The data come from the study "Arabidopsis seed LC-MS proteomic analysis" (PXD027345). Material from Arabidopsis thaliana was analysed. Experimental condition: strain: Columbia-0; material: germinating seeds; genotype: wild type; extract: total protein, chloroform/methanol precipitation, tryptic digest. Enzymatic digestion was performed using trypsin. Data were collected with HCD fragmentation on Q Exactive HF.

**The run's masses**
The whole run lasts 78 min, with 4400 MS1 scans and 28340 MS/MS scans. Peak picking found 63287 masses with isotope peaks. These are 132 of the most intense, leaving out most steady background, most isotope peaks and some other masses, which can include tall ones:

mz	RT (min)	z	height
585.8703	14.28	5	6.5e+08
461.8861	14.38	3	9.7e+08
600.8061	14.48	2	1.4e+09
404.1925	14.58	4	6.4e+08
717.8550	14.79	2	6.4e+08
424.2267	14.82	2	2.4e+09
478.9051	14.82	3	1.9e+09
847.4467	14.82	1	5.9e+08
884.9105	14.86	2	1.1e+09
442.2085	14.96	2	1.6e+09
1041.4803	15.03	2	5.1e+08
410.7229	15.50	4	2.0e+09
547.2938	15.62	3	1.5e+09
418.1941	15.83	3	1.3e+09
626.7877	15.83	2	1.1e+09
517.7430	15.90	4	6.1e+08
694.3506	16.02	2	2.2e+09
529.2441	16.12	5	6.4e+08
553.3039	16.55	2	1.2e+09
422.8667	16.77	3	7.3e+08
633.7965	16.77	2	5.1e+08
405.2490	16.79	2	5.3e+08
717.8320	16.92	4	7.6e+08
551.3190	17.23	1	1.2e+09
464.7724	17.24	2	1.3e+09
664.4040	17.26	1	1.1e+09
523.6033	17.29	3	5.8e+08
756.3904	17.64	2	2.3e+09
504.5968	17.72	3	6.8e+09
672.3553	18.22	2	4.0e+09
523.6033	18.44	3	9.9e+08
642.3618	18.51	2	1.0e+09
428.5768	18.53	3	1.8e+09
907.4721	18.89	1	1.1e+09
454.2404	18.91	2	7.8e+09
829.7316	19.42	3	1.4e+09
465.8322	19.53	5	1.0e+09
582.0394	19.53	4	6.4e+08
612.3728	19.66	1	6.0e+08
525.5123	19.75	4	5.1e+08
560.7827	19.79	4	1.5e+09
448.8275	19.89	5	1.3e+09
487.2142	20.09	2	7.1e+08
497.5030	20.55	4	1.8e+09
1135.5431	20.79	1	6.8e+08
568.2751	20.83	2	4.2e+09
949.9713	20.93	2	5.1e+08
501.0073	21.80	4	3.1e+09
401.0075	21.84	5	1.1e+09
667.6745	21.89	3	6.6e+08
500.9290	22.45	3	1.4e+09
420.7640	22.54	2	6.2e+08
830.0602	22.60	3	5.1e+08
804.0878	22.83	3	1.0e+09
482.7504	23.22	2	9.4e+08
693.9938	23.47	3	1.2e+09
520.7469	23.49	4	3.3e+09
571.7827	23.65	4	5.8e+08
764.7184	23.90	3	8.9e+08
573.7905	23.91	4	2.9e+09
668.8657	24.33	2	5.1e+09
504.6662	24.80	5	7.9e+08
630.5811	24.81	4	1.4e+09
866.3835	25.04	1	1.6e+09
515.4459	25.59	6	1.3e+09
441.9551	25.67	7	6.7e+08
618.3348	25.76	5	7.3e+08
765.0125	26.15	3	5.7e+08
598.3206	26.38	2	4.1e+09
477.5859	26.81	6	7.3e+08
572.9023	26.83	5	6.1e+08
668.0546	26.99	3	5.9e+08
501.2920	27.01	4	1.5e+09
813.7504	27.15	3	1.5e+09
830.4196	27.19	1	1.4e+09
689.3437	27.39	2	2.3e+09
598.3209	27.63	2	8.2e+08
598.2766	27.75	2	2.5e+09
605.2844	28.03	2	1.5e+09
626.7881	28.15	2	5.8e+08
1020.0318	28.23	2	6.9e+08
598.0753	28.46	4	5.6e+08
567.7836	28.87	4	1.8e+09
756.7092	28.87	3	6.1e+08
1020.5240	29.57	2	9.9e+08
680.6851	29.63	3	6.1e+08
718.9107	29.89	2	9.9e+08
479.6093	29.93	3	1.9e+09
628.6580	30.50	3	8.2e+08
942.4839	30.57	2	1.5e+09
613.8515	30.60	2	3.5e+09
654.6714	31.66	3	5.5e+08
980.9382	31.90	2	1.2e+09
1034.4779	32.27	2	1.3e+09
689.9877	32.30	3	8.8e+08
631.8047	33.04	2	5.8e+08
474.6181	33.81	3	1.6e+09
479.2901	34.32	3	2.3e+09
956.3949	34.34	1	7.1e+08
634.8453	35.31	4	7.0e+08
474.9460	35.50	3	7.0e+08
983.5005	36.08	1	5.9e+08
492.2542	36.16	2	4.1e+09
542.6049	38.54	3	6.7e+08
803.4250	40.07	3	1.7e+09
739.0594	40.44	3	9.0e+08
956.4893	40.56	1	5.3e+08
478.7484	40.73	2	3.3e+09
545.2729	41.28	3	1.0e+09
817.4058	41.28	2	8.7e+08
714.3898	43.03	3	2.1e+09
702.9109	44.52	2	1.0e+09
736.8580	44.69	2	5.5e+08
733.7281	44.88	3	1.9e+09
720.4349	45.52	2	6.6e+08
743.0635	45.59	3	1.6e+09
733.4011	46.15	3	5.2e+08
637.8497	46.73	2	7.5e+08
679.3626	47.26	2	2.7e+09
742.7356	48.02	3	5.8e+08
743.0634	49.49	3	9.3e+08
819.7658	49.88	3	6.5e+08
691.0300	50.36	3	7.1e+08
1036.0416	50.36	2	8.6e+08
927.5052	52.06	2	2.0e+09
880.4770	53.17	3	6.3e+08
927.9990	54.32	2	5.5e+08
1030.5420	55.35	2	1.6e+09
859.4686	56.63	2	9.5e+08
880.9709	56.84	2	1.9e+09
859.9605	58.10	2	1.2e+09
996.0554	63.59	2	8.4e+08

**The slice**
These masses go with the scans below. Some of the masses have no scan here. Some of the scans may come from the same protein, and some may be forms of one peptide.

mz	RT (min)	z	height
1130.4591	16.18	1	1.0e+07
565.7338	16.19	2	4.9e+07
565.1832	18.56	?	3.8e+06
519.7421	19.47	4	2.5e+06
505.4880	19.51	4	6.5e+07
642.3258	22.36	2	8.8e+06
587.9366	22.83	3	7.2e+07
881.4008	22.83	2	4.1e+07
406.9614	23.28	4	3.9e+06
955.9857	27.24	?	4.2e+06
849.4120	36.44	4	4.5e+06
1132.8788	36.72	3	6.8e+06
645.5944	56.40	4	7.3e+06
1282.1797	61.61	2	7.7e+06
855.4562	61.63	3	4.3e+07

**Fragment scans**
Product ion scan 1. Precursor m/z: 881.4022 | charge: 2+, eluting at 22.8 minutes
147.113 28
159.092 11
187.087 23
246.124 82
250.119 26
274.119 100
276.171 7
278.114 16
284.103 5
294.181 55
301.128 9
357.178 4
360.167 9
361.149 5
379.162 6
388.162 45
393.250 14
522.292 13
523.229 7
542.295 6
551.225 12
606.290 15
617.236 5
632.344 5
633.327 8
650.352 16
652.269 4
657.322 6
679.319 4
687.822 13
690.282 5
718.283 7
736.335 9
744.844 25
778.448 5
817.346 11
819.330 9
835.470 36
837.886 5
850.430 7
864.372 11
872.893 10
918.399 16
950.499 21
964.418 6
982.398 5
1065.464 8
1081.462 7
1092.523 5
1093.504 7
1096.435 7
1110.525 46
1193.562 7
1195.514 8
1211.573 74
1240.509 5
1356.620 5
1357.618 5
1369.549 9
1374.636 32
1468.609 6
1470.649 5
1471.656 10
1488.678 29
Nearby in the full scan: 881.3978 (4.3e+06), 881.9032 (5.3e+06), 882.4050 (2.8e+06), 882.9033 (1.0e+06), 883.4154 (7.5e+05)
Proposed sequence: SWNYTC(cam)DGKQEVFK [99%]
From: F10B6.35 (Q9LQT7)
Fragment annotation: 147.11 y(1); 159.09 immonium W; 246.12 a(2); 250.12 internal NY-CO; 274.12 b(2); 276.17 y(2)-H2O; 278.11 internal NY; 294.18 y(2); 301.13 internal WN; 357.18 internal QEV; 360.17 a(3); 361.15 internal NYT-H2O; 379.16 internal NYT; 388.16 b(3); 393.25 y(3); 522.29 y(4); 523.23 a(4); 551.23 b(4); 606.29 y(10) 2+; 632.34 y(5)-H2O; 633.33 y(5)-NH3; 650.35 y(5); 652.27 b(5); 687.82 y(11) 2+; 736.34 y(12)-NH3 2+; 744.84 y(12) 2+; 778.45 y(6); 835.47 y(7); 837.89 y(13) 2+; 872.89 precursor-NH3 2+; 950.50 y(8); 1092.52 y(9)-H2O; 1093.50 y(9)-NH3; 1110.53 y(9); 1193.56 y(10)-H2O; 1211.57 y(10); 1240.51 b(10); 1356.62 y(11)-H2O; 1357.62 y(11)-NH3; 1369.55 b(11); 1374.64 y(11); 1468.61 b(12); 1471.66 y(12)-NH3; 1488.68 y(12)

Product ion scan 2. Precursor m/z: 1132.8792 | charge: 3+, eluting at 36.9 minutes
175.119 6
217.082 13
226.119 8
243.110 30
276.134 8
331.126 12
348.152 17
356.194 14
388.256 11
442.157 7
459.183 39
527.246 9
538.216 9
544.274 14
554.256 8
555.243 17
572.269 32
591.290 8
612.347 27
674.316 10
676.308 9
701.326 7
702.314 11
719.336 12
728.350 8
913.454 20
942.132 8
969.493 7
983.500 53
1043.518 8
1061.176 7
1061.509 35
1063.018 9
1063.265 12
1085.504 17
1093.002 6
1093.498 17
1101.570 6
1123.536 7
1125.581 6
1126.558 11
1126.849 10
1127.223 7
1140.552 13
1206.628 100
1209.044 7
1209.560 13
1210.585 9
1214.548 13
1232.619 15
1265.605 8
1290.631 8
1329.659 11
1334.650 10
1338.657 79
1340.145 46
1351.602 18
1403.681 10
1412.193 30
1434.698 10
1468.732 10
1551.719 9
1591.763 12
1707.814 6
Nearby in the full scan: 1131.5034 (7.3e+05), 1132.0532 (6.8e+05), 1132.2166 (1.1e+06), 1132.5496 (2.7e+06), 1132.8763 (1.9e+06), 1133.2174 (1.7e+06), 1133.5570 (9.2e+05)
Proposed sequence: SENQLFPDAIGHHIQGVTVHEGDWDSHGAIK as its M+2 isotope [99%]
From: F10B6.35 (Q9LQT7)
Fragment annotation: 217.08 b(2); 243.11 internal NQ; 331.13 b(3); 356.19 internal NQL; 388.26 y(4); 442.16 b(4)-NH3; 459.18 b(4); 544.27 a(5); 554.26 b(5)-H2O; 555.24 b(5)-NH3; 572.27 b(5); 591.29 internal PDAIGH; 612.35 y(6); 676.31 y(12) 2+; 701.33 b(6)-H2O; 702.31 b(6)-NH3; 719.34 b(6); 913.45 y(8); 1043.52 y(19) 2+; 1085.50 y(10); 1140.55 y(21) 2+; 1214.55 y(11); 1232.62 y(23) 2+; 1329.66 y(25)-H2O 2+; 1334.65 b(24) 2+; 1338.66 y(25) 2+; 1351.60 y(12); 1403.68 y(26)-NH3 2+; 1412.19 y(26) 2+; 1468.73 y(27) 2+; 1551.72 y(14); 1707.81 y(16)

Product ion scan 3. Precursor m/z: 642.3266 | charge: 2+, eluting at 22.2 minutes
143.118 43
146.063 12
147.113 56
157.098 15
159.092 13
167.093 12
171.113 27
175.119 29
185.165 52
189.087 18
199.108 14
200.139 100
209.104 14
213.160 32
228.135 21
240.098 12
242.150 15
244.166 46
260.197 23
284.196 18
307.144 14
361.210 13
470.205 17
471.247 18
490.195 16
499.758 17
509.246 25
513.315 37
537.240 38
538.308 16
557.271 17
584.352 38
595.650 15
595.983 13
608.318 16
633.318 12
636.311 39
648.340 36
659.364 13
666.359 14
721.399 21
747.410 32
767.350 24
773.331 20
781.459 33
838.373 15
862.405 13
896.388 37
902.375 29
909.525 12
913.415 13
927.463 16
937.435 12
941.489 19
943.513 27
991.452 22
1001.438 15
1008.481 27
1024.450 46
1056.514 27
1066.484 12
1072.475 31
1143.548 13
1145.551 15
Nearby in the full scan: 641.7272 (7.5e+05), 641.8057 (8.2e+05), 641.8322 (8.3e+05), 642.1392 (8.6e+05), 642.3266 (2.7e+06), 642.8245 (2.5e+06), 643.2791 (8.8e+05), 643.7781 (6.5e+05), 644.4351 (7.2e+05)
Proposed sequence: GLDGH(cam)VMEQLK [60%]; alternatively (cam)-GLDGHVMEQLK [10%]
The peaks do not settle the modification site.
From: F10B6.35 (Q9LQT7), if the peptide is right
Fragment annotation, assuming the first: 143.12 a(2); 147.11 y(1); 171.11 b(2); 260.20 y(2); 471.25 y(7) 2+; 499.76 y(8) 2+; 509.25 a(5); 537.24 b(5); 557.27 y(9) 2+; 608.32 a(6); 633.32 precursor-H2O 2+; 636.31 b(6); 648.34 y(5); 747.41 y(6); 767.35 b(7); 896.39 b(8); 941.49 y(7); 1024.45 b(9)

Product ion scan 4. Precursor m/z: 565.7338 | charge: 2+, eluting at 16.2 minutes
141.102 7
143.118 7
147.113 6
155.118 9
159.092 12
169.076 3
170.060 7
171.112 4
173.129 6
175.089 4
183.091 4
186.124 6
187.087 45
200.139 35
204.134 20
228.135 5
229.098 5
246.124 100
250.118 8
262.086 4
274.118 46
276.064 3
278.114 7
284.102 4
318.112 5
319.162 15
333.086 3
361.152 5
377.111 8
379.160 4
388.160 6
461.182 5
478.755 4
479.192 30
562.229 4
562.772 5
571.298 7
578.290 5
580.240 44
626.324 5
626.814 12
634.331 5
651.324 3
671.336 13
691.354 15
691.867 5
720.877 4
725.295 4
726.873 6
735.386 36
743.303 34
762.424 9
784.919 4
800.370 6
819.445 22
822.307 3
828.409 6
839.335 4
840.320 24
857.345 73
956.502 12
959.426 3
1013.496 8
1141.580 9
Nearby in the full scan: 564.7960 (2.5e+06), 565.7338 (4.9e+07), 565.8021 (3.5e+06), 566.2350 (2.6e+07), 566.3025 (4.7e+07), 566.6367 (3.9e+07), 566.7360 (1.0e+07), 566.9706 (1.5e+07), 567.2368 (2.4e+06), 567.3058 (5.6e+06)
Against scan 1, this peptide measures about 631.34 Da lighter. Recurring here: that scan's b(2), b(3) and y(1). Moved by the same mass: that scan's y(7) to 204.13 (y(2) here), y(8) to 319.16 (y(3) here), y(9) to 479.19 (y(4) here), y(10) to 580.24 (y(5) here), y(11) to 743.30 (y(6) here).
Proposed sequence: SWNYTC(cam)DGK [99%]
From: F10B6.35 (Q9LQT7)
Fragment annotation: 147.11 y(1); 159.09 immonium W; 186.12 y(2)-H2O; 204.13 y(2); 246.12 a(2); 250.12 internal NY-CO; 262.09 internal TC(cam); 274.12 b(2); 276.06 internal C(cam)D; 278.11 internal NY; 319.16 y(3); 333.09 internal C(cam)DG; 361.15 internal NYT-H2O; 377.11 internal TC(cam)D; 379.16 internal NYT; 388.16 b(3); 461.18 y(4)-H2O; 479.19 y(4); 562.23 y(5)-H2O; 580.24 y(5); 725.30 y(6)-H2O; 743.30 y(6); 839.34 y(7)-H2O; 840.32 y(7)-NH3; 857.35 y(7)

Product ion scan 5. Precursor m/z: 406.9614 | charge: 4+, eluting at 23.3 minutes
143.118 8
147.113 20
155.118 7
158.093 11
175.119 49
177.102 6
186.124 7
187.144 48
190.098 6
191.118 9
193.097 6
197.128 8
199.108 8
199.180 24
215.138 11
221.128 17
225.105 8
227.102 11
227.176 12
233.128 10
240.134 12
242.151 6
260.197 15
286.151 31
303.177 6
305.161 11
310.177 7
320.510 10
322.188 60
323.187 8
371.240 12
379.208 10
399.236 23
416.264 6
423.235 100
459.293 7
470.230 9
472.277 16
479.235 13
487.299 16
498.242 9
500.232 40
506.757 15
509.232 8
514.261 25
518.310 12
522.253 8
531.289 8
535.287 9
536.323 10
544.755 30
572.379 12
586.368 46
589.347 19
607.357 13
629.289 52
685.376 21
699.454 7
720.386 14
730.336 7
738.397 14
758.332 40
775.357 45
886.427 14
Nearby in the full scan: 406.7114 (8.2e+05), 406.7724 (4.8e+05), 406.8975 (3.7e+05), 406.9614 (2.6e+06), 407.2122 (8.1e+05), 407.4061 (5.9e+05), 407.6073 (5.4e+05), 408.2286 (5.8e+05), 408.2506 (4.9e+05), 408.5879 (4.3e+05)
Proposed sequence: REIDDEKMALTFR as its M+1 isotope [90%]
From: F10B6.35 (Q9LQT7)
Fragment annotation: 158.09 y(1)-NH3; 175.12 y(1); 187.14 internal LT-CO; 191.12 b(3)-H2O 2+; 197.13 internal LT-H2O; 215.14 internal LT; 286.15 b(2); 305.16 y(2)-NH3; 322.19 y(2); 371.24 a(3); 399.24 b(3); 423.24 y(3); 500.23 b(8)-H2O 2+; 509.23 b(8) 2+; 514.26 b(4); 518.31 y(4)-H2O; 536.32 y(4); 544.76 b(9) 2+; 589.35 y(5)-H2O; 607.36 y(5); 629.29 b(5); 720.39 y(6)-H2O; 730.34 a(6); 738.40 y(6); 758.33 b(6); 886.43 b(7)

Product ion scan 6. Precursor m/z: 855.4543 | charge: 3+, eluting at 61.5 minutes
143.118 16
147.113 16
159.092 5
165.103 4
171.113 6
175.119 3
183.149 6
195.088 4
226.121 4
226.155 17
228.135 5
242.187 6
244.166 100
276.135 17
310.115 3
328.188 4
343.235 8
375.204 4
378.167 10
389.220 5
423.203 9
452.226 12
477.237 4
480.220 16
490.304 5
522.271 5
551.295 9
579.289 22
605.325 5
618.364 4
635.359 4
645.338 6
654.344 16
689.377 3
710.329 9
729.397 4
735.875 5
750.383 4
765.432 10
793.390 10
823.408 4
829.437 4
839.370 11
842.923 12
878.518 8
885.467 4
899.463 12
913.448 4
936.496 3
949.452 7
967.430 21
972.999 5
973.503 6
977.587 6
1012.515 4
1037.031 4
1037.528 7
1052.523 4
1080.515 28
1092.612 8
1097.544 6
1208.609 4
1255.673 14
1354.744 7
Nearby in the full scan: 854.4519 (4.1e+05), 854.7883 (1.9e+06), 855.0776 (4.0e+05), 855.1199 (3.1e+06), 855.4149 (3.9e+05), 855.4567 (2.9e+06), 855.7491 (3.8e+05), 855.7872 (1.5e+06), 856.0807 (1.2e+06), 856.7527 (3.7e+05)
Proposed sequence: GLDGHVMEQLKVYDVIFQFVPK as its M+2 isotope [99%]
From: F10B6.35 (Q9LQT7)
Fragment annotation: 143.12 a(2); 147.11 y(1); 171.11 b(2); 195.09 internal GH; 226.16 y(2)-H2O; 242.19 internal LK; 244.17 y(2); 276.14 internal FQ; 310.12 internal DGH; 328.19 internal DVI; 343.24 y(3); 375.20 internal QFV; 378.17 internal VYD; 389.22 internal IFQ; 423.20 internal FQF; 452.23 a(5); 477.24 internal VYDV; 480.22 b(5); 490.30 y(4); 522.27 internal FQFV; 551.30 a(6); 579.29 b(6); 618.36 y(5); 645.34 b(12)-H2O 2+; 654.34 b(12) 2+; 710.33 b(7); 735.88 b(13) 2+; 765.43 y(6); 793.39 b(14) 2+; 839.37 b(8); 842.92 b(15) 2+; 878.52 y(7); 899.46 b(16) 2+; 967.43 b(9); 973.00 b(17) 2+; 973.50 b(17) 2+ iso1; 977.59 y(8); 1037.03 b(18) 2+; 1037.53 b(18) 2+ iso1; 1052.52 a(10); 1080.52 b(10); 1092.61 y(9); 1208.61 b(11); 1255.67 y(10); 1354.74 y(11)

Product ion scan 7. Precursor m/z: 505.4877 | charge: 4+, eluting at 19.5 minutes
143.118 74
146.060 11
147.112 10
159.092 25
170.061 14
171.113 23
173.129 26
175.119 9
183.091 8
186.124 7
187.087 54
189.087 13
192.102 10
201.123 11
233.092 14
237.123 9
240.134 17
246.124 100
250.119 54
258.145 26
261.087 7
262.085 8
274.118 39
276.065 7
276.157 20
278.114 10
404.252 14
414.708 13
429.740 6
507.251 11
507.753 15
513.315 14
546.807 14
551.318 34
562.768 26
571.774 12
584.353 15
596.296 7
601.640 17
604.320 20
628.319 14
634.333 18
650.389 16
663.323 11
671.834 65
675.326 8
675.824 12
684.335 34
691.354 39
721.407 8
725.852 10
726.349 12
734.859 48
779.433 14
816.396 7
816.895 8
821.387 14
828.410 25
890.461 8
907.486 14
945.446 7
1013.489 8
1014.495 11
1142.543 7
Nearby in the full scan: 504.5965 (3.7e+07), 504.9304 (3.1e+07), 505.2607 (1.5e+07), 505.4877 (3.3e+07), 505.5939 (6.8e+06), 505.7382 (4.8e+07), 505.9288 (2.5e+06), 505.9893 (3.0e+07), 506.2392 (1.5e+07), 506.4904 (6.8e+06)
Relative to scan 1, this peptide measures about 257.13 Da heavier. Shared peaks include that scan's b(2) and y(1). Shifted by that mass, divided by the ion's charge: that scan's y(2) to 551.32 (y(4) here), y(3) to 650.39 (y(5) here), y(4) to 779.43 (y(6) here), y(5) to 907.49 (y(7) here), y(10) 2+ to 734.86 (y(12) 2+ here).
Proposed sequence: SWNYTC(cam)DGKQEVFKEK [99%]
From: F10B6.35 (Q9LQT7)
Fragment annotation: 147.11 y(1); 159.09 immonium W; 246.12 a(2); 258.15 y(2)-H2O; 274.12 b(2); 276.16 y(2); 404.25 y(3); 546.81 y(9) 2+; 551.32 y(4); 604.32 y(10) 2+; 650.39 y(5); 675.33 y(11)-H2O 2+; 675.82 y(11)-NH3 2+; 684.34 y(11) 2+; 725.85 y(12)-H2O 2+; 726.35 y(12)-NH3 2+; 734.86 y(12) 2+; 779.43 y(6); 816.40 y(13) 2+; 816.90 y(13) 2+ iso1; 890.46 y(7)-NH3; 907.49 y(7)
Probable second peptide in the scan: AVSLQGQHGPFQSR (3+), giving 171.11 b(2); 175.12 y(1); 634.33 y(5); 691.35 y(6); 828.41 y(7); 1013.49 y(9)

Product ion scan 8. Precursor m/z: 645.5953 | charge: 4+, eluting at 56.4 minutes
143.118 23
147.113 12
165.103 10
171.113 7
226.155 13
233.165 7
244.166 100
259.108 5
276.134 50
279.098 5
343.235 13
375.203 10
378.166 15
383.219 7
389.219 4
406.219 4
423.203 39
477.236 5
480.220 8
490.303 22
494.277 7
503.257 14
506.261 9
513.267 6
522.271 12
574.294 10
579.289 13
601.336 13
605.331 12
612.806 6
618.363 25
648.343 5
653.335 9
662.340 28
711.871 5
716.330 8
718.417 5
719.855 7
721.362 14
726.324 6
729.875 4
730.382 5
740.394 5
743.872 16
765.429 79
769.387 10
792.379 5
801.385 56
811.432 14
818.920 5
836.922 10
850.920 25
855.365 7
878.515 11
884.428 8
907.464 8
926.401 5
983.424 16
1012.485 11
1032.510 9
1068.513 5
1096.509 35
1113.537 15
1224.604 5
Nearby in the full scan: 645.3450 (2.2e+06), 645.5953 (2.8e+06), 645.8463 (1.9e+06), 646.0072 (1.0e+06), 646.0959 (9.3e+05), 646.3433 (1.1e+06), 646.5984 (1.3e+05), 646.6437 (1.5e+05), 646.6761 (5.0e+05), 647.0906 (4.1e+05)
Proposed sequence: GLDGHVM(ox)EQLKVYDVIFQFVPK as its M+1 isotope [99%]
From: F10B6.35 (Q9LQT7)
Fragment annotation: 143.12 a(2); 147.11 y(1); 171.11 b(2); 226.16 y(2)-H2O; 244.17 y(2); 276.13 internal FQ; 279.10 internal YD; 343.24 y(3); 375.20 internal QFV; 378.17 internal VYD; 383.22 y(6) 2+; 389.22 internal IFQ; 423.20 internal FQF; 477.24 internal VYDV; 480.22 b(5); 490.30 y(4); 506.26 internal KVYD; 522.27 internal FQFV; 579.29 b(6); 601.34 y(5)-NH3; 612.81 b(11) 2+; 618.36 y(5); 653.34 b(12)-H2O 2+; 662.34 b(12) 2+; 726.32 b(7); 743.87 b(13) 2+; 765.43 y(6); 792.38 b(14)-H2O 2+; 801.39 b(14) 2+; 850.92 b(15) 2+; 855.37 b(8); 878.52 y(7); 907.46 b(16) 2+; 983.42 b(9); 1032.51 b(10)-CH4SO; 1068.51 a(10); 1096.51 b(10); 1224.60 b(11)

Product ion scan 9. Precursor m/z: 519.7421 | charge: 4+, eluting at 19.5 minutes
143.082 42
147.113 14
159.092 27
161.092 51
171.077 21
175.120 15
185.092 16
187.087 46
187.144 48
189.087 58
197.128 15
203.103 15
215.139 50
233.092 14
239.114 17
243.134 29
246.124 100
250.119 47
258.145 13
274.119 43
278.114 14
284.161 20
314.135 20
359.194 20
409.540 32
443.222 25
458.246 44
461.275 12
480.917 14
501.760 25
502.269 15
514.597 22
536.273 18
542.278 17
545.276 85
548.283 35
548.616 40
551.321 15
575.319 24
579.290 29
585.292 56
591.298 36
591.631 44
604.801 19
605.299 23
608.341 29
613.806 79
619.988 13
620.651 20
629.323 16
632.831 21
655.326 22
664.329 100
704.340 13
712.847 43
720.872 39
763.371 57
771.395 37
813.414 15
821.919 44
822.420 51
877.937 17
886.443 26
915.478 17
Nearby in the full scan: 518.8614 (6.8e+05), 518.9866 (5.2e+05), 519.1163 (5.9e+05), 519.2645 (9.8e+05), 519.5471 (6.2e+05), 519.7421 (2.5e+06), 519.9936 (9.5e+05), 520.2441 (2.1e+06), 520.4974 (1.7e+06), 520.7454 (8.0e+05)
Relative to scan 7, the neutral mass is about 57.02 Da heavier. Shared peaks include that scan's b(2) and y(1). Moved by the same mass, divided by the ion's charge: that scan's y(3) to 461.28, y(4) to 608.34, y(9) 2+ to 575.32, y(10) 2+ to 632.83, y(11) 2+ to 712.85.
Proposed sequence: SWNYTC(cam)DGKQEVFK(cam)EK [65%]; alternatively SWNYTC(cam)DGK(cam)QEVFKEK [5%]
The peaks do not settle the modification site.
From: F10B6.35 (Q9LQT7), if the peptide is right
Fragment annotation, assuming the first: 147.11 y(1); 159.09 immonium W; 246.12 a(2); 258.15 y(2)-H2O; 274.12 b(2); 461.28 y(3); 575.32 y(9) 2+; 608.34 y(4); 632.83 y(10) 2+; 704.34 y(11)-NH3 2+; 712.85 y(11) 2+; 763.37 y(12) 2+

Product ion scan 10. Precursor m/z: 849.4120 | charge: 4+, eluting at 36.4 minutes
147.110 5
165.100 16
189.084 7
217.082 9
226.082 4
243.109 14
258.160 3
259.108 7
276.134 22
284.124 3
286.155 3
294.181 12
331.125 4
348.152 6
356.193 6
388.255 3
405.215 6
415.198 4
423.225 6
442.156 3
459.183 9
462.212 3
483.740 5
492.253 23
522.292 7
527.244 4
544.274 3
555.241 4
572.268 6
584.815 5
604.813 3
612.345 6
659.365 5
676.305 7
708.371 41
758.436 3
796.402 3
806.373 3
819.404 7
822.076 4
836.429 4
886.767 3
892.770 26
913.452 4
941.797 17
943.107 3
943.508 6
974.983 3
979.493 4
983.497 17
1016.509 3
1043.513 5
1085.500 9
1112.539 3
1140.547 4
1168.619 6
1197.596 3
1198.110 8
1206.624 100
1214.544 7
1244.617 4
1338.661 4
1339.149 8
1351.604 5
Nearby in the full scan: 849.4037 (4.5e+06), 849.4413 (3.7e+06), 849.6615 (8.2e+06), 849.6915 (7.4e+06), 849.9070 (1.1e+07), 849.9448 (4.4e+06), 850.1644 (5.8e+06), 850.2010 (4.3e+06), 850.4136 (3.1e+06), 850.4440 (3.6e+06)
Proposed sequence: SENQLFPDAIGHHIQGVTVHEGDWDSHGAIK [99%]
From: F10B6.35 (Q9LQT7)
Fragment annotation: 217.08 b(2); 284.12 internal PDA; 331.13 b(3); 356.19 internal NQL; 388.26 y(4); 442.16 b(4)-NH3; 459.18 b(4); 544.27 a(5); 555.24 b(5)-NH3; 572.27 b(5); 612.35 y(6); 676.31 y(12) 2+; 822.08 y(23) 3+; 892.77 y(25) 3+; 913.45 y(8); 941.80 y(26) 3+; 974.98 y(18) 2+; 979.49 y(27) 3+; 1043.51 y(19) 2+; 1085.50 y(10); 1140.55 y(21) 2+; 1214.54 y(11); 1338.66 y(25) 2+; 1351.60 y(12)

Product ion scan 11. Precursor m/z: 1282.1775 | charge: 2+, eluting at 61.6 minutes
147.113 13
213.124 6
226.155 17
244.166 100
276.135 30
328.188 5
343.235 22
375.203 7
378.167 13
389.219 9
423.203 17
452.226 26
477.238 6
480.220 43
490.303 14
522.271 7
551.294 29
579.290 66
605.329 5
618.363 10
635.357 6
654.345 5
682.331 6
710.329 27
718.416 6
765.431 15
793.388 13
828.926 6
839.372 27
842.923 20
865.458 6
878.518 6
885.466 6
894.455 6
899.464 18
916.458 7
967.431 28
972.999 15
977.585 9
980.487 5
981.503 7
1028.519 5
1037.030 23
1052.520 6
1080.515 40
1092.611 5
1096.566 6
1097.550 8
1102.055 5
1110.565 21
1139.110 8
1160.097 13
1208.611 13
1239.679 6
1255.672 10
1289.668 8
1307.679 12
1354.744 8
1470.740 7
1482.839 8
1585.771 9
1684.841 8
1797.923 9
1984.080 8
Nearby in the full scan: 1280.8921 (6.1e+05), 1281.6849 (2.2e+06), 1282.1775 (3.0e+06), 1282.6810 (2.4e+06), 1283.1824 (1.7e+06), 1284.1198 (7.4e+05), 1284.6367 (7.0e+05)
Proposed sequence: GLDGHVMEQLKVYDVIFQFVPK as its M+1 isotope [99%]
From: F10B6.35 (Q9LQT7)
Fragment annotation: 147.11 y(1); 226.16 y(2)-H2O; 244.17 y(2); 276.14 internal FQ; 328.19 internal DVI; 343.24 y(3); 375.20 internal QFV; 378.17 internal VYD; 389.22 internal IFQ; 423.20 internal FQF; 452.23 a(5); 477.24 internal VYDV; 480.22 b(5); 490.30 y(4); 522.27 internal FQFV; 551.29 a(6); 579.29 b(6); 618.36 y(5); 654.35 b(12) 2+; 682.33 a(7); 710.33 b(7); 765.43 y(6); 793.39 b(14) 2+; 839.37 b(8); 842.92 b(15) 2+; 878.52 y(7); 899.46 b(16) 2+; 967.43 b(9); 973.00 b(17) 2+; 977.59 y(8); 1028.52 b(18)-NH3 2+; 1037.03 b(18) 2+; 1052.52 a(10); 1080.52 b(10); 1092.61 y(9); 1102.06 b(19)-NH3 2+; 1110.57 b(19) 2+; 1139.11 y(19) 2+; 1160.10 b(20) 2+; 1208.61 b(11); 1255.67 y(10); 1289.67 b(12)-H2O; 1307.68 b(12); 1354.74 y(11); 1470.74 b(13); 1482.84 y(12); 1585.77 b(14); 1684.84 b(15); 1797.92 b(16); 1984.08 y(16)

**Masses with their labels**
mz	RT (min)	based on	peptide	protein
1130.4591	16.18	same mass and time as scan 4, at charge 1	SWNYTC(cam)DGK	F10B6.35 (Q9LQT7)
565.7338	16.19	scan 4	SWNYTC(cam)DGK	F10B6.35 (Q9LQT7)
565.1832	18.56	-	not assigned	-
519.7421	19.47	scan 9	SWNYTC(cam)DGKQEVFK(cam)EK (uncertain)	F10B6.35 (Q9LQT7), if the peptide is right
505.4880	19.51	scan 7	SWNYTC(cam)DGKQEVFKEK	F10B6.35 (Q9LQT7)
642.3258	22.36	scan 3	GLDGH(cam)VMEQLK (uncertain)	F10B6.35 (Q9LQT7), if the peptide is right
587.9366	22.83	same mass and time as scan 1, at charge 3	SWNYTC(cam)DGKQEVFK	F10B6.35 (Q9LQT7)
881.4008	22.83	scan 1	SWNYTC(cam)DGKQEVFK	F10B6.35 (Q9LQT7)
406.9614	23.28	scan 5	REIDDEKMALTFR as its M+1 isotope	F10B6.35 (Q9LQT7)
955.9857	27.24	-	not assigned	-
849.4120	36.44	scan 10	SENQLFPDAIGHHIQGVTVHEGDWDSHGAIK	F10B6.35 (Q9LQT7)
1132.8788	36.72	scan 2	SENQLFPDAIGHHIQGVTVHEGDWDSHGAIK as its M+2 isotope	F10B6.35 (Q9LQT7)
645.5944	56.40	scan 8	GLDGHVM(ox)EQLKVYDVIFQFVPK as its M+1 isotope	F10B6.35 (Q9LQT7)
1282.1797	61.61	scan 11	GLDGHVMEQLKVYDVIFQFVPK as its M+1 isotope	F10B6.35 (Q9LQT7)
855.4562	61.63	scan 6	GLDGHVMEQLKVYDVIFQFVPK as its M+2 isotope	F10B6.35 (Q9LQT7)

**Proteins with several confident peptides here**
- Scans 1, 2, 4, 5, 6, 7, 8, 10 and 11: 6 peptides of F10B6.35 (Q9LQT7). These scans cover residues 172-218, 232-253 and 479-491 of its 561 residues. Scans 3 and 9 may belong here too.